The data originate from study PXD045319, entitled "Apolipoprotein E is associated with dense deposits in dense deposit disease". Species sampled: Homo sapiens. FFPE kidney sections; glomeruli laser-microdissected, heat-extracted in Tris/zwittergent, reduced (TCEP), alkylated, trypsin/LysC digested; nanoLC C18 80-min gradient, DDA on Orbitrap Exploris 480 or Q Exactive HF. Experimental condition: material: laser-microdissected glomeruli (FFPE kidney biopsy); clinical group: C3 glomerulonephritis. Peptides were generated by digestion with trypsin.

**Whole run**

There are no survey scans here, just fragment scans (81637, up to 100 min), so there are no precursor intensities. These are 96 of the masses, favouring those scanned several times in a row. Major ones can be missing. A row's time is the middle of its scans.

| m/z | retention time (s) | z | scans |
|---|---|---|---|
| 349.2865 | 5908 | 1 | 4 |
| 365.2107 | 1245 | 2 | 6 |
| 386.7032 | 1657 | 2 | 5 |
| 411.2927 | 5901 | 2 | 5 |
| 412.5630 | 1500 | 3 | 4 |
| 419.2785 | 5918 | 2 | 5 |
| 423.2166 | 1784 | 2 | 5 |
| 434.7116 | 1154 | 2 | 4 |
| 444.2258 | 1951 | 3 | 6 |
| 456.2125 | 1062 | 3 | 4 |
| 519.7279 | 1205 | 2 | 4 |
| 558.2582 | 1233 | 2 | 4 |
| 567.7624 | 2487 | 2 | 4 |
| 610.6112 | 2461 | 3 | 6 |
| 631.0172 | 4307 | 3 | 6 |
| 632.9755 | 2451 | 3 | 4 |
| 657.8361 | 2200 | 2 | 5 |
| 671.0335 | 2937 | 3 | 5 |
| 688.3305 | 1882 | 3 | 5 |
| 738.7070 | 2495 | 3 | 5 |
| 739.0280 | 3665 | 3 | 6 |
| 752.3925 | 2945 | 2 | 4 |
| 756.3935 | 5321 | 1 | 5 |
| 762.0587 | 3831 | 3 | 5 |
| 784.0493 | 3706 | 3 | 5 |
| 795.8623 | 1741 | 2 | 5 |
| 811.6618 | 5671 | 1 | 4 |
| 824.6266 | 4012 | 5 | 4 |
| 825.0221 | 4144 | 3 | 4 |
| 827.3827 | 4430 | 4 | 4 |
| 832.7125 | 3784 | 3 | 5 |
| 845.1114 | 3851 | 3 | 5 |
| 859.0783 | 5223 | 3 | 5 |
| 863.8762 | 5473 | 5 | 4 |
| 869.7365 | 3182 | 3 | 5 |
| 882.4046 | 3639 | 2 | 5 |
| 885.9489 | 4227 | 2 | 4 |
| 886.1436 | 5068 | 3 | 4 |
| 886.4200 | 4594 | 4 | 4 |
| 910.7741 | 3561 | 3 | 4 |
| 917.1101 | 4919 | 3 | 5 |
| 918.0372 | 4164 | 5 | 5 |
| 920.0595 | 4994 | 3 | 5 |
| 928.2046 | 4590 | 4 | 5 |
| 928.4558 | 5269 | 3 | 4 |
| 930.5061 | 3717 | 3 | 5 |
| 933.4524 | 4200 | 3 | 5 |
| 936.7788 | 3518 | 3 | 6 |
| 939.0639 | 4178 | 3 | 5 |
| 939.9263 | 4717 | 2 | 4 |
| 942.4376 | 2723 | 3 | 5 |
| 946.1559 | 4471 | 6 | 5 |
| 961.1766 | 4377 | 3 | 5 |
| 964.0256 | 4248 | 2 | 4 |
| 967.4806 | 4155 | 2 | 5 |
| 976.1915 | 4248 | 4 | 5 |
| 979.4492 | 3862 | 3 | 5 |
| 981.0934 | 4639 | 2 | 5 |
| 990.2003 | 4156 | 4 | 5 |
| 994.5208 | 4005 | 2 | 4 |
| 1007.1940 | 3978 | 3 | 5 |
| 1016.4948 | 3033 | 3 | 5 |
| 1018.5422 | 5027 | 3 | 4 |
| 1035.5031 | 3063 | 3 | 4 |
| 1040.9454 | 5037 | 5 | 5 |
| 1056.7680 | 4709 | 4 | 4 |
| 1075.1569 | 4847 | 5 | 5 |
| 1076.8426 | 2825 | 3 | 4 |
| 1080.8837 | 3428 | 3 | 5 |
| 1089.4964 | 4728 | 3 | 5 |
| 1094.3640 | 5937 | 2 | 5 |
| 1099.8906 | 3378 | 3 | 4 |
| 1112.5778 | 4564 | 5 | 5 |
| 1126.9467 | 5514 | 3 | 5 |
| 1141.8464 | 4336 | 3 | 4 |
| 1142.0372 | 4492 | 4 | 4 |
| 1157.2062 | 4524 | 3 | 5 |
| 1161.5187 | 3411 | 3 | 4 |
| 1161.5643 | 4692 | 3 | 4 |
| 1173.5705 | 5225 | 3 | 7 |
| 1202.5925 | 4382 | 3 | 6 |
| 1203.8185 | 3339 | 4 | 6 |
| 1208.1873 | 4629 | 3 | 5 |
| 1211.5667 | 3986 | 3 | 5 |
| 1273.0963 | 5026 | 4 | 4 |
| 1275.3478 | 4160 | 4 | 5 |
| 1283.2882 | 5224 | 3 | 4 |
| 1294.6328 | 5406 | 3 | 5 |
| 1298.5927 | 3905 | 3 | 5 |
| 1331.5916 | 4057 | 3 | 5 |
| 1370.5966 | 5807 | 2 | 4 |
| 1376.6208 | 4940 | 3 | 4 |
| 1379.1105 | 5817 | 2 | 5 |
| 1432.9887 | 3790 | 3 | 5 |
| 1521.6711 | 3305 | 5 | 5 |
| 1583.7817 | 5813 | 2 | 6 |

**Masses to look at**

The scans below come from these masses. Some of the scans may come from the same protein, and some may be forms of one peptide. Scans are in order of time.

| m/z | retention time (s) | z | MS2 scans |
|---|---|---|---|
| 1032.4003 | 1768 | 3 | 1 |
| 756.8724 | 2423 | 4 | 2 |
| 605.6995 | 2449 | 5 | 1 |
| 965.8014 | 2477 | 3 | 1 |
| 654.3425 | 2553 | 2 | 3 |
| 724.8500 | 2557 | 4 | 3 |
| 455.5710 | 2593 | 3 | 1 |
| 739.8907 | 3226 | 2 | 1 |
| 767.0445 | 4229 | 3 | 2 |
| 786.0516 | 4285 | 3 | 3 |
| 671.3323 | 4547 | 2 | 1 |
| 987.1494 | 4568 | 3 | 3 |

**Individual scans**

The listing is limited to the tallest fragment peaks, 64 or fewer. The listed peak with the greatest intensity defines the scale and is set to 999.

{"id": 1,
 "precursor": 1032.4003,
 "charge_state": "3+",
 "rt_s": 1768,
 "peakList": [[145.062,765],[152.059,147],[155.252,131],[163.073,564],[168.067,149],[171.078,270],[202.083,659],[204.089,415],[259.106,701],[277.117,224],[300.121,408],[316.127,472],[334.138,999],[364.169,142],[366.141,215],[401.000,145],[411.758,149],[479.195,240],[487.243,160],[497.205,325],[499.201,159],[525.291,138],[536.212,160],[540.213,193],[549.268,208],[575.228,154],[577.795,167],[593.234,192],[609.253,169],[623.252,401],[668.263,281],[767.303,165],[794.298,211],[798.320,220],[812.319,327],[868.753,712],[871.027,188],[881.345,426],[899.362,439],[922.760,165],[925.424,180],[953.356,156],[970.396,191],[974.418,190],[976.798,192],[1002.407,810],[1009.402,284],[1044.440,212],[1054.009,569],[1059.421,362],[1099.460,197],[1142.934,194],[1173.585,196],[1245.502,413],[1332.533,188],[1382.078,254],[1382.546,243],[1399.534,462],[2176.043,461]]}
Annotation: y2 +SG (163.07), y4 +GG (277.12), y5 +G (334.14), y6 +Y (497.21), y9 +GGG (668.26), y11 +GS (812.32), y12 +S (899.36), y13 +A (970.40), y18 (1399.53), b3 +GGS (202.08), b4 +G (259.11), b5 +G (316.13), b7 +SH (540.21), b11 (798.32), b13 +GF (1002.41), b14 +G (1059.42), b16 +GE (1245.50), b16++ (623.25), b17 +S (1332.53), b20++ +GGS (767.30), y2-H2O (145.06), y6-H2O (479.20), y7-H2O (536.21), y8-H2O (593.23), y11-H2O (794.30), y12-H2O (881.35), a13 (974.42)
Putative IDs:
- GGSGGSHGGGSGFGGESGGSYGGGEEASGSGGGYGGGSG | 0.99
Source protein: Keratin, type I cytoskeletal 9 (KRT9, P35527) (or a close relative), a common contaminant

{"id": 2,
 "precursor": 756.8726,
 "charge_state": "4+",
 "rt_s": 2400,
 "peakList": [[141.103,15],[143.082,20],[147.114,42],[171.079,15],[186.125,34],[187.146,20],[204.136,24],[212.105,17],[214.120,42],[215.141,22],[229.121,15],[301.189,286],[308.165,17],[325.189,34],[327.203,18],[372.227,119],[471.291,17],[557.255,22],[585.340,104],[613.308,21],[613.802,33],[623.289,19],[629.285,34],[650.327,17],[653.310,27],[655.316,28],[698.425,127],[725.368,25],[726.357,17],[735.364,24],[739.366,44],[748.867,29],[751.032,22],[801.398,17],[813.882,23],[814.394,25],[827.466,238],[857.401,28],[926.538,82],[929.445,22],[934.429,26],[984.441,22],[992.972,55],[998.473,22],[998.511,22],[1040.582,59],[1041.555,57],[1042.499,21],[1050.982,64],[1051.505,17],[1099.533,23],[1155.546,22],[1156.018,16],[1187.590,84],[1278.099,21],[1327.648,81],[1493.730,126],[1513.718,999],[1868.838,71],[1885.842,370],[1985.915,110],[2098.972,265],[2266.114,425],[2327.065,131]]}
Annotation: y1 +K (147.11), y2 +G (204.14), y3 +P (301.19), y4 +A (372.23), y5 +V (471.29), y6 +N (585.34), y7 +I (698.43), y8 +E (827.47), y9 +V (926.54), y10 +N (1040.58), b9++ (557.26), b10++ +L (613.80), b11 +T (1327.65), b14++ +GQN (813.88), b15++ +S (857.40), b17 +GD (1885.84), b17+++ (629.29), b18++ +V (992.97), b19 +N (2098.97), b20++ +V (1099.53), b21 +E (2327.07), y2-H2O (186.13), b11-H2O++ (655.32), b17-NH3 (1868.84), b17-H2O++ (934.43), b18-NH3++ (984.44), b21-NH3++ (1155.55), int(LT-CO) (187.15), int(VN) (214.12), int(LT) (215.14), int(VE) (229.12), int(VAPG) (325.19), int(INV) (327.20)
Putative IDs:
- KN[Deamidated]HKEEMSQLTGQNSGDVNVEINVAPGK | 0.65
- KNHKEEMSQ[Deamidated]LTGQNSGDVNVEINVAPGK | 0.25
Source protein: Keratin, type I cytoskeletal 9 (KRT9, P35527) (or a close relative), a common contaminant

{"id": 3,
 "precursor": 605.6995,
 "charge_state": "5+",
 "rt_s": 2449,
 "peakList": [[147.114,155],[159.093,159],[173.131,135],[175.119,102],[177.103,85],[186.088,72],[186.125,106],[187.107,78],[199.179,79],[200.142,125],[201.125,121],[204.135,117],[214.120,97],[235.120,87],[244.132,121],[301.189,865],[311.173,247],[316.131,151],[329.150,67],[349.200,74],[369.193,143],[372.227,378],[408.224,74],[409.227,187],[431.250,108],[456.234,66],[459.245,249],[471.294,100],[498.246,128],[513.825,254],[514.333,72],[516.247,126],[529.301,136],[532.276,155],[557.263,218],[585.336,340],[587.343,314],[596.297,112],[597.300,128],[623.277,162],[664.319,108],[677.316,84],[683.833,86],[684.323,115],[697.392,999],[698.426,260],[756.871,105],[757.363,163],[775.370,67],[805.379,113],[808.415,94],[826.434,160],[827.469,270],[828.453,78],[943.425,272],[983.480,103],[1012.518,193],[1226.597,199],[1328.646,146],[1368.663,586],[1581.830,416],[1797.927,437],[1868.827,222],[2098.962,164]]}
Annotation: y1 +K (147.11), y2 +G (204.14), y3 +P (301.19), y4 +A (372.23), y5 +V (471.29), y6 +N (585.34), y7 +I (698.43), y8 +E (827.47), b2 +KN[Deamidated] (244.13), b8+++ (329.15), b9++ +Q (557.26), b10 +L (1226.60), b11++ +T (664.32), b13++ +GQ (756.87), b17++ (943.43), b19 +VN (2098.96), y2-H2O (186.13), y2-NH3 (187.11), b12-H2O++ (683.83), b12-NH3++ (684.32), b14-NH3++ (805.38), b17-NH3 (1868.83)
Putative IDs:
- KN[Deamidated]HKEEMSQLTGQNSGDVNVEINVAPGK | 0.80
- KNHKEEMSQ[Deamidated]LTGQNSGDVNVEINVAPGK | 0.10
Source protein: Keratin, type I cytoskeletal 9 (KRT9, P35527) (or a close relative), a common contaminant

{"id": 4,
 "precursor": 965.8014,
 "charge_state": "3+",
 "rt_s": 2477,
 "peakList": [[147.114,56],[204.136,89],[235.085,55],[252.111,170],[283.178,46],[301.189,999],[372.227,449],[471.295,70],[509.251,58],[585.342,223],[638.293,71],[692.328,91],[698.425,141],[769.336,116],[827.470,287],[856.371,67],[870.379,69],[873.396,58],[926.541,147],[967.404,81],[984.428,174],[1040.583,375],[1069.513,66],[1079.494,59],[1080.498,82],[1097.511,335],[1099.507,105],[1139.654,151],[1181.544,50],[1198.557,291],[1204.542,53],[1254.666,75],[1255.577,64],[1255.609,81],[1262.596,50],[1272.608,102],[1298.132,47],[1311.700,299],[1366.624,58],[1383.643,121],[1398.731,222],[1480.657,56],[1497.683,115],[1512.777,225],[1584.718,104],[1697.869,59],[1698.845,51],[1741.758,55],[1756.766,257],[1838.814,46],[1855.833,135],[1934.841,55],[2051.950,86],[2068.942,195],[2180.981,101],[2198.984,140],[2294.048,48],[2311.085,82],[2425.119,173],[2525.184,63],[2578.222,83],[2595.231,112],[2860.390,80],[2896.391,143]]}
Annotation: y1 +K (147.11), y2 +G (204.14), y3 +P (301.19), y4 +A (372.23), y5 +V (471.30), y6 +N (585.34), y7 +I (698.43), y8 +E (827.47), y9 +V (926.54), y10 +N (1040.58), y11 +V (1139.65), y12 +D (1254.67), y13 +G (1311.70), y14 +S (1398.73), y15 +N (1512.78), y17 +GQ (1697.87), b2 +NH (252.11), b4 +KE (509.25), b5 +E (638.29), b6 +M (769.34), b7 +S (856.37), b8 +Q (984.43), b9 +L (1097.51), b10 +T (1198.56), b11 +G (1255.58), b12 +Q (1383.64), b12++ (692.33), b13 +N (1497.68), b14 +S (1584.72), b16 +GD (1756.77), b17 +V (1855.83), b19 +NV (2068.94), b20++ +E (1099.51), b21 +I (2311.09), b22 +N (2425.12), b23++ +V (1262.60), b24 +A (2595.23), b24++ (1298.13), y3-H2O (283.18), b2-NH3 (235.09), b8-NH3 (967.40), b9-H2O (1079.49), b9-NH3 (1080.50), b10-NH3 (1181.54), b12-NH3 (1366.62), b13-NH3 (1480.66), b16-NH3++ (870.38), b17-NH3 (1838.81), b20-NH3 (2180.98), b21-NH3 (2294.05), b22-NH3++ (1204.54), b24-NH3 (2578.22), a9 (1069.51)
Putative IDs:
- NHKEEMSQLTGQNSGDVNVEINVAPGK | 0.99
Source protein: Keratin, type I cytoskeletal 9 (KRT9, P35527) (or a close relative), a common contaminant

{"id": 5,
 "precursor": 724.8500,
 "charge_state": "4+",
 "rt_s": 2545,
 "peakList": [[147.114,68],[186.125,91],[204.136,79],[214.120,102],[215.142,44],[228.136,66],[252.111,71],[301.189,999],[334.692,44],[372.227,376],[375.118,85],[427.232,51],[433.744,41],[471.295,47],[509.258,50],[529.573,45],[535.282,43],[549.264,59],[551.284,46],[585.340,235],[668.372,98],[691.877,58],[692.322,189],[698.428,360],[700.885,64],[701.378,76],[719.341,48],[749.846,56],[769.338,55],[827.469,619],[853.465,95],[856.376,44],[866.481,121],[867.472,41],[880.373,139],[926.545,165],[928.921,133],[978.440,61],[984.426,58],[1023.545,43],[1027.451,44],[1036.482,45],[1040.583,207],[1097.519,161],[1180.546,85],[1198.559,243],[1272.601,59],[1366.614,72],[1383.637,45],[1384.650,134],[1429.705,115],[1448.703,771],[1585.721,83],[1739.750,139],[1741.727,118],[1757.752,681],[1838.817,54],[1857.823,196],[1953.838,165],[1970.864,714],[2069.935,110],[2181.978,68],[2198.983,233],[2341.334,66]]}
Against scan 4, this peptide measures about 0.99 Da heavier. Shared peaks include scan 4's y3, y4, y5, y6, y7, y8, y9 and y10. Shifted by that mass: that scan's b14 to 1585.72, b16 to 1757.75, b19 to 2069.94.
Annotation: y1 +K (147.11), y2 +G (204.14), y3 +P (301.19), y4 +A (372.23), y5 +V (471.30), y6 +N (585.34), y7 +I (698.43), y8 +E (827.47), y9 +V (926.55), y10 +N (1040.58), b2 +NH (252.11), b4 +KE (509.26), b6 +EM (769.34), b7 +S (856.38), b8 +Q (984.43), b9 +L (1097.52), b9++ (549.26), b10 +T (1198.56), b12 +GQ (1383.64), b12++ (692.32), b13++ +N[Deamidated] (749.85), b14 +S (1585.72), b16 +GD (1757.75), b17++ +V (928.92), b18 +N (1970.86), b19 +V (2069.94), b20 +E (2198.98), y2-H2O (186.13), y10-NH3 (1023.55), b10-H2O (1180.55), b12-NH3 (1366.61), b16-H2O (1739.75), b17-H2O (1838.82), b18-NH3 (1953.84), b20-NH3 (2181.98), parent++ (1448.70), int(VN) (214.12), int(LT) (215.14), int(IN) (228.14), int(N[Deamidated]SGD) (375.12)
Putative IDs:
- NHKEEMSQLTGQN[Deamidated]SGDVNVEINVAPGK | 0.95
Source protein: Keratin, type I cytoskeletal 9 (KRT9, P35527) (or a close relative), a common contaminant

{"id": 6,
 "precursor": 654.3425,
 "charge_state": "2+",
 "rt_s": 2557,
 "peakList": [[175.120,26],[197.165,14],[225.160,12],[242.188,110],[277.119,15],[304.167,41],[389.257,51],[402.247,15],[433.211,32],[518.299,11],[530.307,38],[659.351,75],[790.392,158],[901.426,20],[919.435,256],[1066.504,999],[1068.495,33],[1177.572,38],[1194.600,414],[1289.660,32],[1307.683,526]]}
Annotation: y1 +R (175.12), y3 +NL (402.25), y4 +Q (530.31), y5 +E (659.35), y6 +M (790.39), y7 +E (919.44), y8 +F (1066.50), y9 +K (1194.60), b2 +IK (242.19), b3 +F (389.26), b4 +E (518.30), y7-H2O (901.43), y9-NH3 (1177.57), b2-NH3 (225.16), parent (1307.68), int(FE) (277.12)
Putative IDs:
- IKFEMEQNLR | 0.99
Source protein: Keratin, type I cytoskeletal 9 (KRT9, P35527) (or a close relative), a common contaminant

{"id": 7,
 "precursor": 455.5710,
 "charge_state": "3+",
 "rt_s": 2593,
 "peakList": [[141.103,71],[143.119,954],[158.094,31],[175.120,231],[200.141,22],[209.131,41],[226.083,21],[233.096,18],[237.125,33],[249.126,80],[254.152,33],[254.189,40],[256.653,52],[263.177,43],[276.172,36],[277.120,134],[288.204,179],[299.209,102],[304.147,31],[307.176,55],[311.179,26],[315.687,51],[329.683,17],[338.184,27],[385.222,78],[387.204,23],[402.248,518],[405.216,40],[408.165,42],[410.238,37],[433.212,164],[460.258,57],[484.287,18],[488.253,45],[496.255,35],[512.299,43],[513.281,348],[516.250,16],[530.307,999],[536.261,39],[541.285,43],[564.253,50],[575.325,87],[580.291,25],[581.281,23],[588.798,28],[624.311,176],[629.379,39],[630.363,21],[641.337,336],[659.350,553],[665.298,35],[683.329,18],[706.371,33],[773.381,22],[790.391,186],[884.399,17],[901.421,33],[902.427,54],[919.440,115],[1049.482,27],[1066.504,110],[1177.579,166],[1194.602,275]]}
Compared with scan 6, this peptide measures about 57.02 Da heavier. Shared peaks include that scan's y1, y3, y4, y5, y6, y7, y8 and y9. Moved by the same mass: that scan's b2 to 299.21, b4 to 575.33.
Annotation: y1 +R (175.12), y2 +L (288.20), y3 +N (402.25), y4 +Q (530.31), y5 +E (659.35), y6 +M (790.39), y7 +E (919.44), y8 +F (1066.50), y9 +K (1194.60), b2 +[Carbamidomethyl]-IK (299.21), b4 +FE (575.33), y1-NH3 (158.09), y3-NH3 (385.22), y4-H2O (512.30), y4-NH3 (513.28), y5-H2O (641.34), y7-H2O (901.42), y8-NH3 (1049.48), y9-NH3 (1177.58), y9-H2O++ (588.80), b2-H2O++ (141.10), a1 (143.12), int(FE-CO) (249.13), int(KF) (276.17), int(FE) (277.12), int(KFE-H2O) (387.20), int(KFE) (405.22), int(KFEM) (536.26)
Putative IDs:
- [Carbamidomethyl]-IKFEMEQNLR | 0.85
Source protein: Keratin, type I cytoskeletal 9 (KRT9, P35527) (or a close relative), a common contaminant

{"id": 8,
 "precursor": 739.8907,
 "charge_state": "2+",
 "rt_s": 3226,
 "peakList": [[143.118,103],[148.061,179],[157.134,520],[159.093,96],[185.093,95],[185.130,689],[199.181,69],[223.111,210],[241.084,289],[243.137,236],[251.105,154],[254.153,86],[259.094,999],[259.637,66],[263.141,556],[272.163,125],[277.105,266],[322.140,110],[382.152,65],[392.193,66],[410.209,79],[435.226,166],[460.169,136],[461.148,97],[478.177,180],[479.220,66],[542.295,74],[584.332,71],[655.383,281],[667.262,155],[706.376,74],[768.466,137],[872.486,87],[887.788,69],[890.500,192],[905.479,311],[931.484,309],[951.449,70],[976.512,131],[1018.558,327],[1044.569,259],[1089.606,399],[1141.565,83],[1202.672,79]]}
Annotation: y1 +E (148.06), y2 +E (277.11), y8 (931.48), y9 +L (1044.57), b2 +LA (185.13), b3 +S (272.16), b4 +Y (435.23), b8 (890.50), b9 +Q (1018.56), b10 +A (1089.61), b11 +L (1202.67), y2-H2O (259.09), b3-H2O (254.15), b8-H2O (872.49), a2 (157.13), int(SY-CO) (223.11), int(LE) (243.14), int(SY) (251.11), int(ASY) (322.14), int(SYLD) (479.22)
Putative IDs:
- LASYLDKVQALEE | 0.99
Source protein: Keratin, type I cytoskeletal 9 (KRT9, P35527) (or a close relative), a common contaminant

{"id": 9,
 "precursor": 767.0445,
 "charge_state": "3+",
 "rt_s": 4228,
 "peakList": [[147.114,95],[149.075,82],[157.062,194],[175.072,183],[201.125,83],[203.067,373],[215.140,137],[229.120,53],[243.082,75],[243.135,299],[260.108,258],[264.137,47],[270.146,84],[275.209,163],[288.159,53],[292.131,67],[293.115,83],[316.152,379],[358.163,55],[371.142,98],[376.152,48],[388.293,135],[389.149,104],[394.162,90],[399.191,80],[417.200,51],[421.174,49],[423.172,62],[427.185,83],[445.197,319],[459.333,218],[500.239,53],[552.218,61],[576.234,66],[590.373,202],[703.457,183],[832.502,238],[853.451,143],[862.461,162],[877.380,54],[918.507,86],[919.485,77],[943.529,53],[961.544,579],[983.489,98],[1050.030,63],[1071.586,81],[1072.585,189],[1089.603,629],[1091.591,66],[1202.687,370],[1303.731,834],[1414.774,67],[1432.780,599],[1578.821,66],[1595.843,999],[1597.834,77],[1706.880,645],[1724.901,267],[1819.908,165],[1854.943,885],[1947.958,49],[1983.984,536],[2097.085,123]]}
Annotation: y1 +K (147.11), y2 +K (275.21), y3 +L (388.29), y4 +A (459.33), y5 +M (590.37), y6 +L (703.46), y7 +E (832.50), y8 +E (961.54), y9 +Q (1089.60), y10 +L (1202.69), y11 +T (1303.73), y12 +E (1432.78), y13 +Y (1595.84), y14++ +Q (862.46), y15 +M (1854.94), y16 +E (1983.98), y17 +L (2097.09), b2 +SD (203.07), b3 +L (316.15), b4 +E (445.20), b5 +M (576.23), y8-H2O (943.53), y9-H2O (1071.59), y9-NH3 (1072.59), y12-H2O (1414.77), y13-NH3 (1578.82), y14-NH3 (1706.88), y14-H2O++ (853.45), y16-H2O++ (983.49), b4-H2O (427.19), a2 (175.07), a3 (288.16), a4 (417.20), int(DL-CO) (201.13), int(TL) (215.14), int(DL) (229.12), int(LE) (243.14), int(MQ) (260.11), int(QY-CO) (264.14), int(QY) (292.13), int(YE) (293.12), int(DLE) (358.16), int(EMQ-H2O) (371.14), int(YET-H2O) (376.15), int(EMQ) (389.15), int(YET) (394.16), int(QYE) (421.17), int(MQY) (423.17), int(LQEE) (500.24), int(EMQY) (552.22)
Putative IDs:
- SDLEMQYETLQEELMALKK | 0.99
Source protein: Keratin, type I cytoskeletal 9 (KRT9, P35527) (or a close relative), a common contaminant

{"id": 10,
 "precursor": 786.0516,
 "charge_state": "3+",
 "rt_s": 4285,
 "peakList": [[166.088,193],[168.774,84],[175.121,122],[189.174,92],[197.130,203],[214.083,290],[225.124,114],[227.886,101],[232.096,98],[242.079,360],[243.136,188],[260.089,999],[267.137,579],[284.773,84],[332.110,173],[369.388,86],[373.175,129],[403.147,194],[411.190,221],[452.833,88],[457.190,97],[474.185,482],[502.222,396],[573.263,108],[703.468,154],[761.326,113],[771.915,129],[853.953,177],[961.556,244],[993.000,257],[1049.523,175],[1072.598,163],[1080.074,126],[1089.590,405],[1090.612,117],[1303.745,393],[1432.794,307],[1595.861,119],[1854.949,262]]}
Annotation: y6 (703.47), y8 +EE (961.56), y9 +Q (1089.59), y11 +TL (1303.75), y12 +E (1432.79), y13 +Y (1595.86), y15 +MQ (1854.95), b2 +[Carbamidomethyl]-SD (260.09), b3 +L (373.18), b4 +E (502.22), b6 +MQ (761.33), y9-NH3 (1072.60), y14-NH3++ (853.95), b2-H2O (242.08), a2 (232.10), int(LE-H2O) (225.12), int(LE) (243.14)
Putative IDs:
- [Carbamidomethyl]-SDLEMQYETLQEELMALKK | 0.40
Source protein: Keratin, type I cytoskeletal 9 (KRT9, P35527) (or a close relative), a common contaminant, if the peptide is right

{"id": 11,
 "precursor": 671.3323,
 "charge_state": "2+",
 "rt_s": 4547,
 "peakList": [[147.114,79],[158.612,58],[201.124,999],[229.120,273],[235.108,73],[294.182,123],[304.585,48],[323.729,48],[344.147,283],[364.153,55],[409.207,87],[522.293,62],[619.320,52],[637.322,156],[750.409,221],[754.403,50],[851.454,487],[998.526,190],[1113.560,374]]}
Annotation: y1 +K (147.11), y2 +F (294.18), y3 +D (409.21), y4 +L (522.29), y5 +D (637.32), y6 +I (750.41), y7 +T (851.45), y8 +F (998.53), y9 +D (1113.56), b2 +DL (229.12), b3 +D (344.15), y5-H2O (619.32), a2 (201.12), int(DFT) (364.15)
Putative IDs:
- DLDFTIDLDFK | 0.99
Source protein: Protein arginine N-methyltransferase 1 (PRMT1, Q99873)

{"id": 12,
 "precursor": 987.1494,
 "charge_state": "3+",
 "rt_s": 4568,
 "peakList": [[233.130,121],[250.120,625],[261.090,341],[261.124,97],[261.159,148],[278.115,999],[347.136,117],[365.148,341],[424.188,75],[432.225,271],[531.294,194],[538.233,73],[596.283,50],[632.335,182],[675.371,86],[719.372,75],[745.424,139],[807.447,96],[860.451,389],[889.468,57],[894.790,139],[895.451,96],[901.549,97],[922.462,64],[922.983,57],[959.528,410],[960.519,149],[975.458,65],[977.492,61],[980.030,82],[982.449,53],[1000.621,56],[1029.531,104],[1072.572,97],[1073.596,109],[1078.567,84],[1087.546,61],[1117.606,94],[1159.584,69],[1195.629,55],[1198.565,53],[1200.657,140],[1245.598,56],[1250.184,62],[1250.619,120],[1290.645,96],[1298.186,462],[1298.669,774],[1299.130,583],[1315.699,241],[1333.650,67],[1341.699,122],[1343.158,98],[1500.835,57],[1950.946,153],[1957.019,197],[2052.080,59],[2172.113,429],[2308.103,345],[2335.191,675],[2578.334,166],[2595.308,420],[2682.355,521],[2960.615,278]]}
Annotation: y2 +NK (261.16), y4 +GN (432.23), y5 +V (531.29), y6 +T (632.34), y7 +L (745.42), y8 +D (860.45), y9 +V (959.53), y11 +QI (1200.66), y12 +D (1315.70), y13 +K[Carbamidomethyl] (1500.84), y14++ +L (807.45), y16++ +DD (922.46), y17 +I (1957.02), y18++ +T (1029.53), y19 +N (2172.11), y20 +Y (2335.19), y22 +PY (2595.31), y23 +S (2682.36), y23++ (1341.70), y23+++ (894.79), b2 +NY (278.12), b3 +S (365.15), y12-NH3 (1298.67), y20-NH3++ (1159.58), b2-NH3 (261.09), b3-H2O (347.14), a2 (250.12), int(PY-CO) (233.13), int(PY) (261.12), int(PYY) (424.19), int(PYYN) (538.23)
Putative IDs:
- NYSPYYNTIDDLK[Carbamidomethyl]DQIVDLTVGNNK | 0.70
Source protein: Keratin, type I cytoskeletal 9 (KRT9, P35527) (or a close relative), a common contaminant, if the peptide is right

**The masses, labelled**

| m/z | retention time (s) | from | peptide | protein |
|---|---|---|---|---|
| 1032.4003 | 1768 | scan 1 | GGSGGSHGGGSGFGGESGGSYGGGEEASGSGGGYGGGSG | KRT9 (or a close relative), a contaminant |
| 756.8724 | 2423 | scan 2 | KN[Deamidated]HKEEMSQLTGQNSGDVNVEINVAPGK (site uncertain) | KRT9 (or a close relative), a contaminant |
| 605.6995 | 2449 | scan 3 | KN[Deamidated]HKEEMSQLTGQNSGDVNVEINVAPGK (site uncertain) | KRT9 (or a close relative), a contaminant |
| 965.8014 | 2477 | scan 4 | NHKEEMSQLTGQNSGDVNVEINVAPGK | KRT9 (or a close relative), a contaminant |
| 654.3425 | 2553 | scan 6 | IKFEMEQNLR | KRT9 (or a close relative), a contaminant |
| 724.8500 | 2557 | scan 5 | NHKEEMSQLTGQN[Deamidated]SGDVNVEINVAPGK | KRT9 (or a close relative), a contaminant |
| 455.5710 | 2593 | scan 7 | [Carbamidomethyl]-IKFEMEQNLR | KRT9 (or a close relative), a contaminant |
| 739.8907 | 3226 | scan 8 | LASYLDKVQALEE | KRT9 (or a close relative), a contaminant |
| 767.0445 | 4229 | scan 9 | SDLEMQYETLQEELMALKK | KRT9 (or a close relative), a contaminant |
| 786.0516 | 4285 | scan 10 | [Carbamidomethyl]-SDLEMQYETLQEELMALKK (only a guess) | KRT9 (or a close relative), a contaminant, if the peptide is right |
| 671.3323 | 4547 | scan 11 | DLDFTIDLDFK | PRMT1 |
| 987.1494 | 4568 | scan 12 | NYSPYYNTIDDLK[Carbamidomethyl]DQIVDLTVGNNK (uncertain) | KRT9 (or a close relative), a contaminant, if the peptide is right |

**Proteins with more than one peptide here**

- Scans 1, 2, 3, 4, 5, 6, 7, 8 and 9: 6 peptides of Keratin, type I cytoskeletal 9 (KRT9, P35527), a common contaminant. These scans cover residues 164-176, 241-250, 272-317 and 580-618 of its 623 residues. Scans 10 and 12 may belong here too.